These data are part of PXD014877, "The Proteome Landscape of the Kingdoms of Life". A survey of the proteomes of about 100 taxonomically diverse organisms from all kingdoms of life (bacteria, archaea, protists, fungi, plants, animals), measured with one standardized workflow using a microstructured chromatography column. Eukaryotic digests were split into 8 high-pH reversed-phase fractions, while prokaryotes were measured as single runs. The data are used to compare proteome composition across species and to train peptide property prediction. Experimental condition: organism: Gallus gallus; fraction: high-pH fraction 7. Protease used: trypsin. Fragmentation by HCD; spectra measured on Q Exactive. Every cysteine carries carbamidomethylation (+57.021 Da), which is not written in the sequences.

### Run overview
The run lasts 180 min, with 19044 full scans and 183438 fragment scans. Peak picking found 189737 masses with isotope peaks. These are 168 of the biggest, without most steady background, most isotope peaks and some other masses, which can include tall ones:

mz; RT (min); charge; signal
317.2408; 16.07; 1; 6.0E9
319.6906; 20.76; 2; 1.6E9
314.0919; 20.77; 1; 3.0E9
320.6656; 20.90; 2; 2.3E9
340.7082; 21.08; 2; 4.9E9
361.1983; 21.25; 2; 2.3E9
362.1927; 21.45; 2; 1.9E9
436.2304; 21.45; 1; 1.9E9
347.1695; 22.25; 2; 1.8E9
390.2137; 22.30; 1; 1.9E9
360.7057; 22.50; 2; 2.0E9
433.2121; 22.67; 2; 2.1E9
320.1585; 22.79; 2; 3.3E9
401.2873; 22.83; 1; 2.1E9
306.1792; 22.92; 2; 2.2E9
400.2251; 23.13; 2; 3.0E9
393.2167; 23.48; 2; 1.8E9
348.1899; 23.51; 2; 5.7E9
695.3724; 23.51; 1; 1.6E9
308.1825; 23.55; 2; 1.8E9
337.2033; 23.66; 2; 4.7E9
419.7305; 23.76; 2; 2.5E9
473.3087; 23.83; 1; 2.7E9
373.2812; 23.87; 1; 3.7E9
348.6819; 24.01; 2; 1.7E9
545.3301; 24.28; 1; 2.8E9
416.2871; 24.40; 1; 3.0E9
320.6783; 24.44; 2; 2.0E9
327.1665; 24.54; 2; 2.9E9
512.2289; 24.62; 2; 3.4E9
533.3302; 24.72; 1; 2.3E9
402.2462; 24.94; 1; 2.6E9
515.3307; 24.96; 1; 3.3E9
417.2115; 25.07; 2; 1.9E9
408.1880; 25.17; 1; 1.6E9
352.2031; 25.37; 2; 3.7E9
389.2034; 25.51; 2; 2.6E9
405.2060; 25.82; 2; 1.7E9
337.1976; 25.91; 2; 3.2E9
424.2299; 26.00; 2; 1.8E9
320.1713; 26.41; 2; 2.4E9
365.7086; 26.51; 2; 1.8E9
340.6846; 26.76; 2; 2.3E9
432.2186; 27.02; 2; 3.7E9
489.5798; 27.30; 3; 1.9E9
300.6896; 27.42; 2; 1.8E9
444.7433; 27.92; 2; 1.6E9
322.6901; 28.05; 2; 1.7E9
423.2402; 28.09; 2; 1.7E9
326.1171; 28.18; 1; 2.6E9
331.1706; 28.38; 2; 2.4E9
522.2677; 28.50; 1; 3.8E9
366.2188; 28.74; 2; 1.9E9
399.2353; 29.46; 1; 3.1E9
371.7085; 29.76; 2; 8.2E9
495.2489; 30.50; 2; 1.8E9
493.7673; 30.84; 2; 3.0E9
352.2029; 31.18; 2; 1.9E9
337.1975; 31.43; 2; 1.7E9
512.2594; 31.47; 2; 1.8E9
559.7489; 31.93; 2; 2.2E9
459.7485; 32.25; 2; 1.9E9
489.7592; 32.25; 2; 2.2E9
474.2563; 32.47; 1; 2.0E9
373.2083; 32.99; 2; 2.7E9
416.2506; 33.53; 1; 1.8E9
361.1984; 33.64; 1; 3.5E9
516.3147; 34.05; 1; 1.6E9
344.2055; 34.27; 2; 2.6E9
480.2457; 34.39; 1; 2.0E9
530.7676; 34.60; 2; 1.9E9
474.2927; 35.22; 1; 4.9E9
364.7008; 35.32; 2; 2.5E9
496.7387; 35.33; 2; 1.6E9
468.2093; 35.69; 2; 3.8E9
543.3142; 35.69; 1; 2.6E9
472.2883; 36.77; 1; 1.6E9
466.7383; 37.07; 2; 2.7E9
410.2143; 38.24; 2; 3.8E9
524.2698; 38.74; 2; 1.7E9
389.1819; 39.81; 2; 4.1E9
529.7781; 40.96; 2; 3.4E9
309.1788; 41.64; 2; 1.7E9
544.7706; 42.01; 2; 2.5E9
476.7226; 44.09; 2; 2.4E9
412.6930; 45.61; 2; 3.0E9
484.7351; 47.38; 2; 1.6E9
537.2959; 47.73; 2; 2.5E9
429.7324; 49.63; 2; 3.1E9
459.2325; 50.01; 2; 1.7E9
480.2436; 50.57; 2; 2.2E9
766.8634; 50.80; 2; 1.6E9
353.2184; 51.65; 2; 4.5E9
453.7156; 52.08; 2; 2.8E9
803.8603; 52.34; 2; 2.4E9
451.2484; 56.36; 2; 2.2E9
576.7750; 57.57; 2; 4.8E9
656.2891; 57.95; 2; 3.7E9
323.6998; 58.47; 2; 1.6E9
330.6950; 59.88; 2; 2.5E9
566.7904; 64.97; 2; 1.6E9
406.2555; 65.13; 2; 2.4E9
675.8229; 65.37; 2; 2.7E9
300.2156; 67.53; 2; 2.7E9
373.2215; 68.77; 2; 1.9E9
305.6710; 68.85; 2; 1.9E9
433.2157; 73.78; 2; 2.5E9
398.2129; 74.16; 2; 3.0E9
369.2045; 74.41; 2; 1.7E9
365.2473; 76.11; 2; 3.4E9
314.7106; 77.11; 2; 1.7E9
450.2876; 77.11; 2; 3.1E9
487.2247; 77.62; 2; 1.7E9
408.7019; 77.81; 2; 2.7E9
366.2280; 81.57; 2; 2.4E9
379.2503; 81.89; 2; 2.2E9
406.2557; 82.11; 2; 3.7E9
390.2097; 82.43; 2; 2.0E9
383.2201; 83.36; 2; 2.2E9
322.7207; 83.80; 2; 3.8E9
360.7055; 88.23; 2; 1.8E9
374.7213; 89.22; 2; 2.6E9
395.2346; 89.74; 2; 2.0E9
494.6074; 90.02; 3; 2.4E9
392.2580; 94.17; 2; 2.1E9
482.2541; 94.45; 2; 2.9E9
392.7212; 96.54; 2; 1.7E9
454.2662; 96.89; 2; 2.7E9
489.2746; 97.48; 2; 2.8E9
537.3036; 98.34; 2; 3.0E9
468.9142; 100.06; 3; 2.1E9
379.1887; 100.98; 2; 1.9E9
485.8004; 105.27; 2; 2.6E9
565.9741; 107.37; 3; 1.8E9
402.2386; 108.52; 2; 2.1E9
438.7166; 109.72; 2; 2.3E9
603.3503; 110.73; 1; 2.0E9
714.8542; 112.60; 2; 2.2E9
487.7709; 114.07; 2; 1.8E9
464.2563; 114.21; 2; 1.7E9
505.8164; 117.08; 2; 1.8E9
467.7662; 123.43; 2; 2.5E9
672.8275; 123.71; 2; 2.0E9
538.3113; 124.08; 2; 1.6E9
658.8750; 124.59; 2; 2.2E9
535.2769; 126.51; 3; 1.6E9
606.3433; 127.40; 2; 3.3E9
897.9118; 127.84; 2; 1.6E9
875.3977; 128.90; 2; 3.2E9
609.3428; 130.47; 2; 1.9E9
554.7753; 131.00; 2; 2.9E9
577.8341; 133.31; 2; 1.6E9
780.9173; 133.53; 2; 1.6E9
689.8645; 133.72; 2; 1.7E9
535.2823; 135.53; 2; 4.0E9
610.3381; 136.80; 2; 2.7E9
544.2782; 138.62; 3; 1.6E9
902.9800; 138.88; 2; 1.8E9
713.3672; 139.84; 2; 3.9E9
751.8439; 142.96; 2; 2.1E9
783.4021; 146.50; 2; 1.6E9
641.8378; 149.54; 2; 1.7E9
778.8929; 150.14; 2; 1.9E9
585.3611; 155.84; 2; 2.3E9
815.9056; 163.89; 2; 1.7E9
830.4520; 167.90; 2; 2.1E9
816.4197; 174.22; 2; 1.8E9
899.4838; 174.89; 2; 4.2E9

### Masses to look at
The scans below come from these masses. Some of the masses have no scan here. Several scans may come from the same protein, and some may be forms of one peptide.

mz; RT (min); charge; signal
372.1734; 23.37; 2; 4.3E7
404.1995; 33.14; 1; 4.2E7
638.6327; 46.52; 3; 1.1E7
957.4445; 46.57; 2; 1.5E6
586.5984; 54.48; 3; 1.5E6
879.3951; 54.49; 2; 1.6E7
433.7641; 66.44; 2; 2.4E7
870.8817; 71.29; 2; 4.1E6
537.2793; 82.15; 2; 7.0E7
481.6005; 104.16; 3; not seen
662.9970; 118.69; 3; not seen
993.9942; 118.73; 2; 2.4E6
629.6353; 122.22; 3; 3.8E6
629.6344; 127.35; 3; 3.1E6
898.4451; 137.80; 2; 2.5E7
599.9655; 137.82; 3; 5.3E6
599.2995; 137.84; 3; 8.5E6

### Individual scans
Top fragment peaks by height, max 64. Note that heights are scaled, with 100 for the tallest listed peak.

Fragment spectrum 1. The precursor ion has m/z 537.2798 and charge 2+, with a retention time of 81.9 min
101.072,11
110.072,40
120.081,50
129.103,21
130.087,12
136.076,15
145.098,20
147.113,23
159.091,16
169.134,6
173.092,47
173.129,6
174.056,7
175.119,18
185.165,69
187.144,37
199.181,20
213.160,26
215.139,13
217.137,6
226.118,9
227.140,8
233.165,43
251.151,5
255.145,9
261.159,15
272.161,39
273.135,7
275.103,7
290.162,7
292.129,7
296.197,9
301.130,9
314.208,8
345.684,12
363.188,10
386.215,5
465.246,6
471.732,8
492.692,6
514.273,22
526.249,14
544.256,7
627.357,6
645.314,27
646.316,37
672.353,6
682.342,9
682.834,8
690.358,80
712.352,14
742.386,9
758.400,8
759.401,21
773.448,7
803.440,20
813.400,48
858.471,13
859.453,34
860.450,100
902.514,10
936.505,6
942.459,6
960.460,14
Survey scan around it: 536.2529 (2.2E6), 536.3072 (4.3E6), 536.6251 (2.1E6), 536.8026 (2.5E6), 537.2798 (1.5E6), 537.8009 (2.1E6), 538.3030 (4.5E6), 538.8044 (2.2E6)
Match: LFTSVYSEK (confidence 99%)
Protein: ATP-dependent RNA helicase (DDX51, A0A8V1A5D6)
Interpreted peaks: 120.081 is F immonium, 129.103 is y1-H2O, 130.087 is y1-NH3, 136.076 is Y immonium, 147.113 is y1, 233.165 is a2, 261.159 is b2, 363.188 is y3, 471.732 is y8-H2O++, 526.249 is y4, 712.352 is y6, 813.400 is y7, 942.459 is y8-H2O, 960.460 is y8

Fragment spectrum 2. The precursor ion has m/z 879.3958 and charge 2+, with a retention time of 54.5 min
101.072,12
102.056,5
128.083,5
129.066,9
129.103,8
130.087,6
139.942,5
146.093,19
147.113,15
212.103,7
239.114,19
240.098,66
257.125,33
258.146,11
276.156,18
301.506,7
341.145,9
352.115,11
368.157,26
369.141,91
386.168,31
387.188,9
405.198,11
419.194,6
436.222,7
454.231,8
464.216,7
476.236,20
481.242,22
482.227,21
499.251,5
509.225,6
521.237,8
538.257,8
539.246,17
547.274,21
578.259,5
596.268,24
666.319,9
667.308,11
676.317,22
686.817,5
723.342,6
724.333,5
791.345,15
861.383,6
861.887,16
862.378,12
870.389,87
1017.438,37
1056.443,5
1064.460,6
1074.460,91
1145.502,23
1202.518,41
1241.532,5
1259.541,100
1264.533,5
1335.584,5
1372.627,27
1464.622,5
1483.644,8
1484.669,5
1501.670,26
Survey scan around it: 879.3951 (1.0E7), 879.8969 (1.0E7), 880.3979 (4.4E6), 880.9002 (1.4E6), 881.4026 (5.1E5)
Match: QQELGGAGPEDEAAEEK (confidence 99%)
Protein: ATP-dependent RNA helicase (DDX51, A0A8V1A5D6)
Interpreted peaks: 101.072 is a1, 102.056 is E immonium, 129.066 is internal-GA, 129.103 is y1-H2O, 130.087 is y1-NH3, 147.113 is y1, 239.114 is b2-H2O, 240.098 is b2-NH3, 257.125 is b2, 258.146 is y2-H2O, 276.156 is y2, 368.157 is b3-H2O, 369.141 is b3-NH3, 386.168 is b3, 387.188 is y3-H2O, 405.198 is y3, 476.236 is y4, 481.242 is b4-H2O, 482.227 is b4-NH3, 499.251 is b4, 509.225 is y9++, 539.246 is b5-NH3, 547.274 is y5, 596.268 is b6-NH3, 666.319 is b7-H2O, 667.308 is b7-NH3, 676.317 is y6, 686.817 is y14++, 723.342 is b8-H2O, 724.333 is b8-NH3, 791.345 is y7, 870.389 is precursor-H2O++, 1017.438 is y9, 1056.443 is y10-H2O, 1064.460 is b11-H2O, 1074.460 is y10, 1145.502 is y11, 1202.518 is y12, 1241.532 is y13-H2O, 1259.541 is y13, 1335.584 is b14-H2O, 1372.627 is y14, 1464.622 is b15-H2O, 1501.670 is y15

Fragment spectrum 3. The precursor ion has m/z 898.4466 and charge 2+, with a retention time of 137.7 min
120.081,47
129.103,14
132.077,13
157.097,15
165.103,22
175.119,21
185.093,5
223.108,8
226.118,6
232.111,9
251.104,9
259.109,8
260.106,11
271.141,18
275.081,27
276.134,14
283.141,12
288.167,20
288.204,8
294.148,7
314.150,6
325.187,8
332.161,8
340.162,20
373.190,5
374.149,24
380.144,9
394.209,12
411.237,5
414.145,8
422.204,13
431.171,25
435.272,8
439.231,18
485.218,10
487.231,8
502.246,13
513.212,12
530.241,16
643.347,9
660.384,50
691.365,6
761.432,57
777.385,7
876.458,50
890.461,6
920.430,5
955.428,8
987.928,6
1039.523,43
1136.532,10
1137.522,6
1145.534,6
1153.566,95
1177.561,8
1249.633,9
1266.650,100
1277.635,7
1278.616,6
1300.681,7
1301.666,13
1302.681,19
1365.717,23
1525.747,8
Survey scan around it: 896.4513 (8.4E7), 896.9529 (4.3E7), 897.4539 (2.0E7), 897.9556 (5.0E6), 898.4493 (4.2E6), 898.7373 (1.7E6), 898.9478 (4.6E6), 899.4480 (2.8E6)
Match: GVNCVINYDTPQFIR (confidence 99%)
Protein: ATP-dependent RNA helicase (DDX51, A0A8V1A5D6)
Interpreted peaks: 120.081 is F immonium, 129.103 is a2, 157.097 is b2, 175.119 is y1, 226.118 is internal-PQ, 232.111 is internal-CV-CO, 260.106 is internal-CV, 271.141 is b3, 275.081 is internal-NC, 276.134 is internal-QF, 288.204 is y2, 373.190 is internal-CVI, 374.149 is internal-VNC, 380.144 is internal-YDT, 414.145 is b4-NH3, 431.171 is b4, 435.272 is y3, 487.231 is internal-NCVI, 502.246 is a5, 513.212 is b5-NH3, 530.241 is b5, 660.384 is y5, 761.432 is y6, 876.458 is y7, 920.430 is b8, 1039.523 is y8, 1136.532 is y9-NH3, 1153.566 is y9, 1249.633 is y10-NH3, 1266.650 is y10, 1365.717 is y11, 1525.747 is y12

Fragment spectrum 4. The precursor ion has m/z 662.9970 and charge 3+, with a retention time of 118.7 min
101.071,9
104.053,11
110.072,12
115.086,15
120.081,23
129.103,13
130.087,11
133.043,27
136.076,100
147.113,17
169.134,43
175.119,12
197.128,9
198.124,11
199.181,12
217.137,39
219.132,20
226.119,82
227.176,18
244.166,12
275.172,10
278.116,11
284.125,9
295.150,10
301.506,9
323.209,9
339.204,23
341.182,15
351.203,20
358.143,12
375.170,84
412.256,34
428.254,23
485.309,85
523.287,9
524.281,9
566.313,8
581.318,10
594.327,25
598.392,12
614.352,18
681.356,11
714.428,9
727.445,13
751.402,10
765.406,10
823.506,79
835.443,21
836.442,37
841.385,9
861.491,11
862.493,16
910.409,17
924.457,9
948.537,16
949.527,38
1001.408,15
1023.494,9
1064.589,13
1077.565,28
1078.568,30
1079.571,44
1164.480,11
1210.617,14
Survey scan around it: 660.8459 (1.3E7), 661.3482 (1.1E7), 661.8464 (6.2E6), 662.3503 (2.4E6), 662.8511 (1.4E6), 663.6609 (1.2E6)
Match: PGPVTAASCCYPQIPLQK (confidence 99%)
Protein: ATP-dependent RNA helicase (DDX51, A0A8V1A5D6)
Interpreted peaks: 101.071 is Q immonium, 129.103 is y1-H2O, 130.087 is y1-NH3, 133.043 is C(cam) immonium, 136.076 is Y immonium, 147.113 is y1, 275.172 is y2, 323.209 is a4, 339.204 is internal-PQI, 351.203 is b4, 412.256 is y7++, 485.309 is y4, 523.287 is b6, 594.327 is b7, 598.392 is y5, 681.356 is b8, 823.506 is y7, 841.385 is b9, 1001.408 is b10, 1164.480 is b11

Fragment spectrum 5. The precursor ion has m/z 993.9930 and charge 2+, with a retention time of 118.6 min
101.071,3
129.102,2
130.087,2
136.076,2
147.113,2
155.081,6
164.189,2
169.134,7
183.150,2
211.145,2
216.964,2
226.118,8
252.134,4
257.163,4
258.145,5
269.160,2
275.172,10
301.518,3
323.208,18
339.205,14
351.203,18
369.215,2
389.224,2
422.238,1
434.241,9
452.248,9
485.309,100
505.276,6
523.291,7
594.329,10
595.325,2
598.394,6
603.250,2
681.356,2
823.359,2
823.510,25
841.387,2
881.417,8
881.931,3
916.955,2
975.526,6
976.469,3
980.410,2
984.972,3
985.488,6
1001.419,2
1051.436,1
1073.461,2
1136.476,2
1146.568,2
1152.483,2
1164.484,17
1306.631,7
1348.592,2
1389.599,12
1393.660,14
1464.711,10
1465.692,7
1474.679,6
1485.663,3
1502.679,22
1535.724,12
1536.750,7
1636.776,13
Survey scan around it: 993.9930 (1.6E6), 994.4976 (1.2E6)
The same neutral mass as scan 4, at another charge and at about the same time. Recurring here: that scan's b9, b10, b11, y1, y2, y4, y5 and y7.
Match: PGPVTAASCCYPQIPLQK (confidence 99%)
Protein: ATP-dependent RNA helicase (DDX51, A0A8V1A5D6)
Interpreted peaks: 101.071 is Q immonium, 129.102 is y1-H2O, 130.087 is y1-NH3, 136.076 is Y immonium, 147.113 is y1, 155.081 is b2, 183.150 is internal-IP-CO, 211.145 is internal-IP, 226.118 is internal-PQ, 252.134 is b3, 257.163 is y2-H2O, 258.145 is y2-NH3, 275.172 is y2, 323.208 is a4, 339.205 is internal-PQI, 351.203 is b4, 369.215 is internal-PVTA, 434.241 is b5-H2O, 452.248 is b5, 485.309 is y4, 505.276 is b6-H2O, 523.291 is b6, 594.329 is b7, 598.394 is y5, 681.356 is b8, 823.510 is y7, 841.387 is b9, 916.955 is y16++, 985.488 is precursor-NH3++, 1001.419 is b10, 1164.484 is b11, 1306.631 is y10, 1389.599 is b13, 1393.660 is y11, 1464.711 is y12, 1474.679 is a14, 1485.663 is b14-NH3, 1502.679 is b14, 1535.724 is y13, 1636.776 is y14

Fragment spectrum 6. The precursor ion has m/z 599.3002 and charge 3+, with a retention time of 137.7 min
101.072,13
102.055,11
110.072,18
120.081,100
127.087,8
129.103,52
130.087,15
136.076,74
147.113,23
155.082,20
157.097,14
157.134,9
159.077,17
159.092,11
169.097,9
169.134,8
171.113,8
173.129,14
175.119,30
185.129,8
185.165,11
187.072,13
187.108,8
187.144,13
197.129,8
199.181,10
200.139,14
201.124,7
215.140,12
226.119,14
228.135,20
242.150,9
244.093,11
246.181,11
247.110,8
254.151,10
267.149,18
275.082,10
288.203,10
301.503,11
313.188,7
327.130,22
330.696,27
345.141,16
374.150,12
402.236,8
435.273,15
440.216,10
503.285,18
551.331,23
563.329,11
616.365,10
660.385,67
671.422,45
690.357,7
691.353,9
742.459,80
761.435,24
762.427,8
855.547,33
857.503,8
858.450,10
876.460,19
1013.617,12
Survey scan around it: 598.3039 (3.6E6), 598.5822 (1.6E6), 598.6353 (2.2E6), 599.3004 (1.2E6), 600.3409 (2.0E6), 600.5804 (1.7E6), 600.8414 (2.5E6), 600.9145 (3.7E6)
The same neutral mass as scan 3, in a different charge state and at about the same time. Recurring here: scan 3's b2, y1, y2, y3, y5, y6 and y7.
Match: GVNCVINYDTPQFIR (confidence 99%)
Protein: ATP-dependent RNA helicase (DDX51, A0A8V1A5D6)
Interpreted peaks: 101.072 is Q immonium, 120.081 is F immonium, 129.103 is a2, 136.076 is Y immonium, 157.097 is b2, 175.119 is y1, 288.203 is y2, 330.696 is y5++, 374.150 is internal-VNC, 435.273 is y3, 563.329 is y4, 660.385 is y5, 761.435 is y6, 858.450 is y7-H2O, 876.460 is y7

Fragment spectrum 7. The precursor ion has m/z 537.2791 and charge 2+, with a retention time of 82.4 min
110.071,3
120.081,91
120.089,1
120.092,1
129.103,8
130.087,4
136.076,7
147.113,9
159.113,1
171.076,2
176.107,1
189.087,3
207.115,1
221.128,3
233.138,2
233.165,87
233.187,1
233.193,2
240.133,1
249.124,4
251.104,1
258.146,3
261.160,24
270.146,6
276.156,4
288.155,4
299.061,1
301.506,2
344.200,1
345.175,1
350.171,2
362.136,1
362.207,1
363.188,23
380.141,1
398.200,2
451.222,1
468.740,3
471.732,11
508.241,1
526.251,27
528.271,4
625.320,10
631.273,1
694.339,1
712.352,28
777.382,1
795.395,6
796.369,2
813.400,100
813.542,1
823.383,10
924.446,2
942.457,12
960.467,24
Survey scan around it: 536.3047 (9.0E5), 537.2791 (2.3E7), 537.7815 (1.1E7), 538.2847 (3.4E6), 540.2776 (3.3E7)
The same precursor as scan 1. The peaks in common include that scan's b2, y1, y3, y4, y6, y7 and y8.
Match: LFTSVYSEK (confidence 99%)
Protein: ATP-dependent RNA helicase (DDX51, A0A8V1A5D6)
Interpreted peaks: 120.081 is F immonium, 129.103 is y1-H2O, 130.087 is y1-NH3, 136.076 is Y immonium, 147.113 is y1, 171.076 is internal-TS-H2O, 189.087 is internal-TS, 221.128 is internal-FT-CO, 233.165 is a2, 249.124 is internal-FT, 251.104 is internal-YS, 258.146 is y2-H2O, 261.160 is b2, 270.146 is internal-TSV-H2O, 276.156 is y2, 288.155 is internal-TSV, 344.200 is b3-H2O, 345.175 is y3-H2O, 350.171 is internal-SVY, 362.207 is b3, 363.188 is y3, 398.200 is y7-H2O++, 451.222 is internal-TSVY, 471.732 is y8-H2O++, 508.241 is y4-H2O, 526.251 is y4, 528.271 is precursor-H2O++, 625.320 is y5, 694.339 is y6-H2O, 712.352 is y6, 795.395 is y7-H2O, 796.369 is y7-NH3, 813.400 is y7, 942.457 is y8-H2O, 960.467 is y8

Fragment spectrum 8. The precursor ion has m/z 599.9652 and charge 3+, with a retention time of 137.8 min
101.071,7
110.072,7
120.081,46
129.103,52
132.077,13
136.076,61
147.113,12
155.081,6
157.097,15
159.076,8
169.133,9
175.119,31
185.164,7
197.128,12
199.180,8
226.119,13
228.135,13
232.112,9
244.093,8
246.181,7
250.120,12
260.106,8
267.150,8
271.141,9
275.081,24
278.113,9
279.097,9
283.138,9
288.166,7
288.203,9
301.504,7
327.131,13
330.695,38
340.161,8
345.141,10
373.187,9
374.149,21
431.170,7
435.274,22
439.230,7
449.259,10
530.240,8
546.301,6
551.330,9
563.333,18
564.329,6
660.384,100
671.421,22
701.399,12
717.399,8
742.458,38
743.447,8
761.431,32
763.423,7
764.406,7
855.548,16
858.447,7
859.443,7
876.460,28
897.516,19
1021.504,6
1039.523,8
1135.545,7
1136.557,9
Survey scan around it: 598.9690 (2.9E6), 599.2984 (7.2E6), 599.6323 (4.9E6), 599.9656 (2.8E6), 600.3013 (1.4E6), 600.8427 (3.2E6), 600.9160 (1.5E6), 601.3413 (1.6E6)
Match: GVNCVINYDTPQFIR isolated at M+2 (confidence 98%)
Protein: ATP-dependent RNA helicase (DDX51, A0A8V1A5D6)
Interpreted peaks: 101.071 is Q immonium, 120.081 is F immonium, 129.103 is a2, 136.076 is Y immonium, 157.097 is b2, 175.119 is y1, 226.119 is internal-PQ, 228.135 is internal-IN, 232.112 is internal-CV-CO, 250.120 is internal-NY-CO, 260.106 is internal-CV, 271.141 is b3, 275.081 is internal-NC, 278.113 is internal-NY, 279.097 is internal-YD, 288.203 is y2, 330.695 is y5++, 373.187 is internal-PQF, 374.149 is internal-VNC, 431.170 is b4, 435.274 is y3, 530.240 is b5, 546.301 is y4-NH3, 563.333 is y4, 660.384 is y5, 761.431 is y6, 858.447 is y7-H2O, 859.443 is y7-H2O isotope, 876.460 is y7, 1021.504 is y8-H2O, 1039.523 is y8, 1135.545 is y9-H2O, 1136.557 is y9-H2O isotope

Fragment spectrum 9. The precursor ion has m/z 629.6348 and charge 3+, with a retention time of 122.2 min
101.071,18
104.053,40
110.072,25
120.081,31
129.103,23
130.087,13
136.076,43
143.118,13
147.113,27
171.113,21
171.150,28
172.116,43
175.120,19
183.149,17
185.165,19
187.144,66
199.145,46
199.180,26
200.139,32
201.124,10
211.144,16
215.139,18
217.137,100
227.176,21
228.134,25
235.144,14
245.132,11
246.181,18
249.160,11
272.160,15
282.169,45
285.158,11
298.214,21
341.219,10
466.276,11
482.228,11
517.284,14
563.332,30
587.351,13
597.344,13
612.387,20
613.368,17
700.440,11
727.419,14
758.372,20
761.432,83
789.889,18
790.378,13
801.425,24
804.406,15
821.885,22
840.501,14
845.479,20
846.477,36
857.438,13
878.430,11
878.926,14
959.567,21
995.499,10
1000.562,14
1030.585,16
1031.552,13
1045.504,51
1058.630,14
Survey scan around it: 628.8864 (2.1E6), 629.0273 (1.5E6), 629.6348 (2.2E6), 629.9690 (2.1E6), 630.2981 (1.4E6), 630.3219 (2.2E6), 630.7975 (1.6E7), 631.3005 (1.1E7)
Match: MIDDM[Oxidation]HQNWLNQVVK (confidence 99%)
Protein: ATP-dependent RNA helicase (DDX51, A0A8V1A5D6)
Interpreted peaks: 101.071 is Q immonium, 104.053 is M immonium, 110.072 is H immonium, 129.103 is y1-H2O, 130.087 is y1-NH3, 147.113 is y1, 217.137 is a2, 245.132 is b2, 246.181 is y2, 587.351 is y5, 700.440 is y6, 789.889 is y13-CH4SO++, 821.885 is y13++, 878.430 is y14++, 878.926 is y14++ isotope, 1000.562 is y8

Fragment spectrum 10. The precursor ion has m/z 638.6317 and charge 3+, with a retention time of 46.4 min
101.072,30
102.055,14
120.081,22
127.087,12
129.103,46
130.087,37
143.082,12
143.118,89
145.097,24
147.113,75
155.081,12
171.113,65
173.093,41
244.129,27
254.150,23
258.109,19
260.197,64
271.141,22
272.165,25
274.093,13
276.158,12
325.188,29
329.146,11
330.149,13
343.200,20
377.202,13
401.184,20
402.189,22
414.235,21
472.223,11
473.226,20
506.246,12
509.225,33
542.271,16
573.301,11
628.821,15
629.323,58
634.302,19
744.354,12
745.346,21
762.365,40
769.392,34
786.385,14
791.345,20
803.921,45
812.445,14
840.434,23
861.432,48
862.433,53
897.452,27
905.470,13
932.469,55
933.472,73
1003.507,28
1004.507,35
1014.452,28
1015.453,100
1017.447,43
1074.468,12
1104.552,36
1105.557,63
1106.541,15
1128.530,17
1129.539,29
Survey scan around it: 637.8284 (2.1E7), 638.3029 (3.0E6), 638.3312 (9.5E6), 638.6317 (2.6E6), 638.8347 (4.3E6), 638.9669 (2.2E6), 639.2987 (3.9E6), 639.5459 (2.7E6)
Compared with scan 2, the neutral mass is about 156.10 Da heavier. The peaks in common include that scan's y1, y2, y7, y9, y9++ and y10. Moved by the same mass: scan 2's b3 to 542.271 (b4 here).
Match: RQQELGGAGPEDEAAEEK (confidence 90%)
Protein: ATP-dependent RNA helicase (DDX51, A0A8V1A5D6)
Interpreted peaks: 101.072 is Q immonium, 102.055 is E immonium, 129.103 is y1-H2O, 130.087 is y1-NH3, 147.113 is y1, 276.158 is y2, 330.149 is y6-NH3++, 509.225 is y9++, 542.271 is b4, 769.392 is b7, 791.345 is y7, 812.445 is a8, 840.434 is b8, 897.452 is b9, 1017.447 is y9, 1074.468 is y10, 1105.557 is b11-H2O, 1106.541 is b11-NH3

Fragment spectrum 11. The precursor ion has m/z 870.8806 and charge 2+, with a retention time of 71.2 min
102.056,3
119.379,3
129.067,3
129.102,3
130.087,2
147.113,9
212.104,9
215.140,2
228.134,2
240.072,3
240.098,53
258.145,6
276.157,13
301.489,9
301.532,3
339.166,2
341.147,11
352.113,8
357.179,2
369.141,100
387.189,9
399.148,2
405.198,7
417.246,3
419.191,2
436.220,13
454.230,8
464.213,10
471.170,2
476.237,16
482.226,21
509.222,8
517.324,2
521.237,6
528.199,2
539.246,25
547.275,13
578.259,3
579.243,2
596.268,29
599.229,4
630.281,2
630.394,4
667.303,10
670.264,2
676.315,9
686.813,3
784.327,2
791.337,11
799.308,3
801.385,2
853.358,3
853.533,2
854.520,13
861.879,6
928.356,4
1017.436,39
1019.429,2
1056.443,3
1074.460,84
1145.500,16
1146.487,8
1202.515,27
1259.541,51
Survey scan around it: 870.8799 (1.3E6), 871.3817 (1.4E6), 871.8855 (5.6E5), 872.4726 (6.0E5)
Against scan 2, this peptide measures about 17.03 Da lighter. Shared peaks include that scan's y7, y9, y9++, y10, y11, y12, y13 and y14++. Moved by the same mass: that scan's b2 to 240.098, b3 to 369.141, b4 to 482.226.
Match: [Gln->pyro-Glu]-QQELGGAGPEDEAAEEK (confidence 99%)
Protein: ATP-dependent RNA helicase (DDX51, A0A8V1A5D6)
Interpreted peaks: 102.056 is E immonium, 129.067 is internal-GA, 129.102 is y1-H2O, 130.087 is y1-NH3, 147.113 is y1, 212.104 is a2, 228.134 is internal-LGG, 240.098 is b2, 258.145 is y2-H2O, 276.157 is y2, 341.147 is a3, 352.113 is b3-NH3, 357.179 is internal-ELGG, 369.141 is b3, 387.189 is y3-H2O, 405.198 is y3, 454.230 is a4, 464.213 is b4-H2O, 471.170 is internal-PEDE, 476.237 is y4, 482.226 is b4, 509.222 is y9++, 521.237 is b5-H2O, 539.246 is b5, 547.275 is y5, 578.259 is b6-H2O, 579.243 is b6-NH3, 596.268 is b6, 667.303 is b7, 676.315 is y6, 686.813 is y14++, 791.337 is y7, 861.879 is precursor-H2O++, 1017.436 is y9, 1056.443 is y10-H2O, 1074.460 is y10, 1145.500 is y11, 1202.515 is y12, 1259.541 is y13

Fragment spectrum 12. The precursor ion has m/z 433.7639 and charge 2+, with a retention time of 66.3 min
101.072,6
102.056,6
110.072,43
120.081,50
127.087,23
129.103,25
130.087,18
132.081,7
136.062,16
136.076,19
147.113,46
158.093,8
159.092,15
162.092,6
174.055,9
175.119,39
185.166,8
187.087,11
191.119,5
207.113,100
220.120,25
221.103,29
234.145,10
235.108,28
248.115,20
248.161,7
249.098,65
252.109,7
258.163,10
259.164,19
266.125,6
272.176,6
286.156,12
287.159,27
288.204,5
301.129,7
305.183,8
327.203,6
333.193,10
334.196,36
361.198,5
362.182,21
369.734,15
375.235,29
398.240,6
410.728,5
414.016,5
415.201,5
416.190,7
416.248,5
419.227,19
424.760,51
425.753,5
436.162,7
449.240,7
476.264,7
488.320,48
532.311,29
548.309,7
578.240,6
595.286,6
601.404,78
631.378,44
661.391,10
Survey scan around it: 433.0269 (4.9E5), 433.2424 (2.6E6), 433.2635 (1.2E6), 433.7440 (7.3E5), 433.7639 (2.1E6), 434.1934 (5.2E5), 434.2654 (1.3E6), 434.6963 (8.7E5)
Match: QHLLSLR (confidence 90%)
Interpreted peaks: 101.072 is a1, 110.072 is H immonium, 158.093 is y1-NH3, 175.119 is y1, 248.115 is b2-H2O, 249.098 is b2-NH3, 266.125 is b2, 288.204 is y2, 361.198 is b3-H2O, 362.182 is b3-NH3, 369.734 is y6++, 375.235 is y3, 424.760 is precursor-H2O++, 488.320 is y4, 601.404 is y5

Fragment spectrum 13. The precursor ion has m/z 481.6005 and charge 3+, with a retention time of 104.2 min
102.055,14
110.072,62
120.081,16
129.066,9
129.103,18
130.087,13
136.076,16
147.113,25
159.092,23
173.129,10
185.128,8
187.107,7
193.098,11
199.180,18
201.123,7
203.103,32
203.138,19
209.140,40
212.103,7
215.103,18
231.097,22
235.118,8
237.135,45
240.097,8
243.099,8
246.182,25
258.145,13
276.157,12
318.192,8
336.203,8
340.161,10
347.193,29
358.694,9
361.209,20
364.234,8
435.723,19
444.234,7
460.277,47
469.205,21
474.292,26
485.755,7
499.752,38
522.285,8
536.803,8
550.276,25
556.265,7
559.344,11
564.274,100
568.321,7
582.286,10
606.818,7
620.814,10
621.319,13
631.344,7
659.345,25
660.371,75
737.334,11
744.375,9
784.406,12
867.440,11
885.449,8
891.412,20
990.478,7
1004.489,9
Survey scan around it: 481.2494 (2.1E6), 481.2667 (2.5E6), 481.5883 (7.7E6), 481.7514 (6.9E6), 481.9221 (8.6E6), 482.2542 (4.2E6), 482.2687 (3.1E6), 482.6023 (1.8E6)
Match: no confident match

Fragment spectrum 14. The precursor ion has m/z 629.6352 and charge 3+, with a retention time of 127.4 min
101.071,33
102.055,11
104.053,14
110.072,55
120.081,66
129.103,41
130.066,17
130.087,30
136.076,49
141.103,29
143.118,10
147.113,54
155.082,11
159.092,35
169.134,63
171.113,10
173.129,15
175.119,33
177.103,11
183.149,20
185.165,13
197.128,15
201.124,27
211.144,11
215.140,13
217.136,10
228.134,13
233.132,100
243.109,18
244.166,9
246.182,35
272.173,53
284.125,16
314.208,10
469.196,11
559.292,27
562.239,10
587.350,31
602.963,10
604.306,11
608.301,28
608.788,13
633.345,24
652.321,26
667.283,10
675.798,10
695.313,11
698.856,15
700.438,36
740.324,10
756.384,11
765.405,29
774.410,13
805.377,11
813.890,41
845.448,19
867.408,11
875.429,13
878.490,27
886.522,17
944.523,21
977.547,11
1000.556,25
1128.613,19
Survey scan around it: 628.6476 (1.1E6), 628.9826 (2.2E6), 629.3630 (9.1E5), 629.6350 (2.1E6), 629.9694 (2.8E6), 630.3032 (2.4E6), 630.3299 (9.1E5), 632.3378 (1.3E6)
Same precursor as scan 9, but 5 min later. A modification may sit on another residue here, which would move the fragments between the two sites. Recurring here: scan 9's y1, y2, y5, y6 and y8.
Match: M[Oxidation]IDDMHQNWLNQVVK (confidence 99%)
Protein: ATP-dependent RNA helicase (DDX51, A0A8V1A5D6)
Interpreted peaks: 101.071 is Q immonium, 104.053 is M immonium, 110.072 is H immonium, 129.103 is y1-H2O, 130.087 is y1-NH3, 147.113 is y1, 159.092 is W immonium, 173.129 is y3++, 197.128 is b2-CH4SO, 233.132 is a2, 246.182 is y2, 587.350 is y5, 608.301 is precursor-CH4SO+++, 633.345 is y10++, 698.856 is y11++, 700.438 is y6, 756.384 is y12++, 805.377 is y13-NH3++, 813.890 is y13++, 886.522 is y7, 1000.556 is y8, 1128.613 is y9
Looks chimeric with: SLIVAGLGDGSIR, charge 2, m/z 629.36; its peaks: 175.119 is y1, 201.124 is b2, 314.208 is b3, 604.306 is y6, 774.410 is y8, 845.448 is y9, 944.523 is y10

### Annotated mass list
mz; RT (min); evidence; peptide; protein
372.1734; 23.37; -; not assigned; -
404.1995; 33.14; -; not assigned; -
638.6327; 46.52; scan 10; RQQELGGAGPEDEAAEEK; DDX51
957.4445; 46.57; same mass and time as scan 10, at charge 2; RQQELGGAGPEDEAAEEK; DDX51
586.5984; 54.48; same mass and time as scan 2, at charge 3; QQELGGAGPEDEAAEEK; DDX51
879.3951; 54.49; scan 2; QQELGGAGPEDEAAEEK; DDX51
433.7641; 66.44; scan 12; QHLLSLR; -
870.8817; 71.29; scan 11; [Gln->pyro-Glu]-QQELGGAGPEDEAAEEK; DDX51
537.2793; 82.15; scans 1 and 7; LFTSVYSEK; DDX51
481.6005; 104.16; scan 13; not assigned; -
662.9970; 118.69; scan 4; PGPVTAASCCYPQIPLQK; DDX51
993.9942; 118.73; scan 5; PGPVTAASCCYPQIPLQK; DDX51
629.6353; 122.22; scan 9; MIDDM[Oxidation]HQNWLNQVVK; DDX51
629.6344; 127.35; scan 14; M[Oxidation]IDDMHQNWLNQVVK; DDX51
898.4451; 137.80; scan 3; GVNCVINYDTPQFIR; DDX51
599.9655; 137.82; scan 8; GVNCVINYDTPQFIR isolated at M+2; DDX51
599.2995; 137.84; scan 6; GVNCVINYDTPQFIR; DDX51

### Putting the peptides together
- Scans 1, 2, 3, 4, 5, 6, 7, 8, 9, 10, 11 and 14: 6 peptides of ATP-dependent RNA helicase (DDX51, A0A8V1A5D6). These scans cover residues 44-61, 383-397, 417-434, 458-466 and 583-597 of its 676 residues.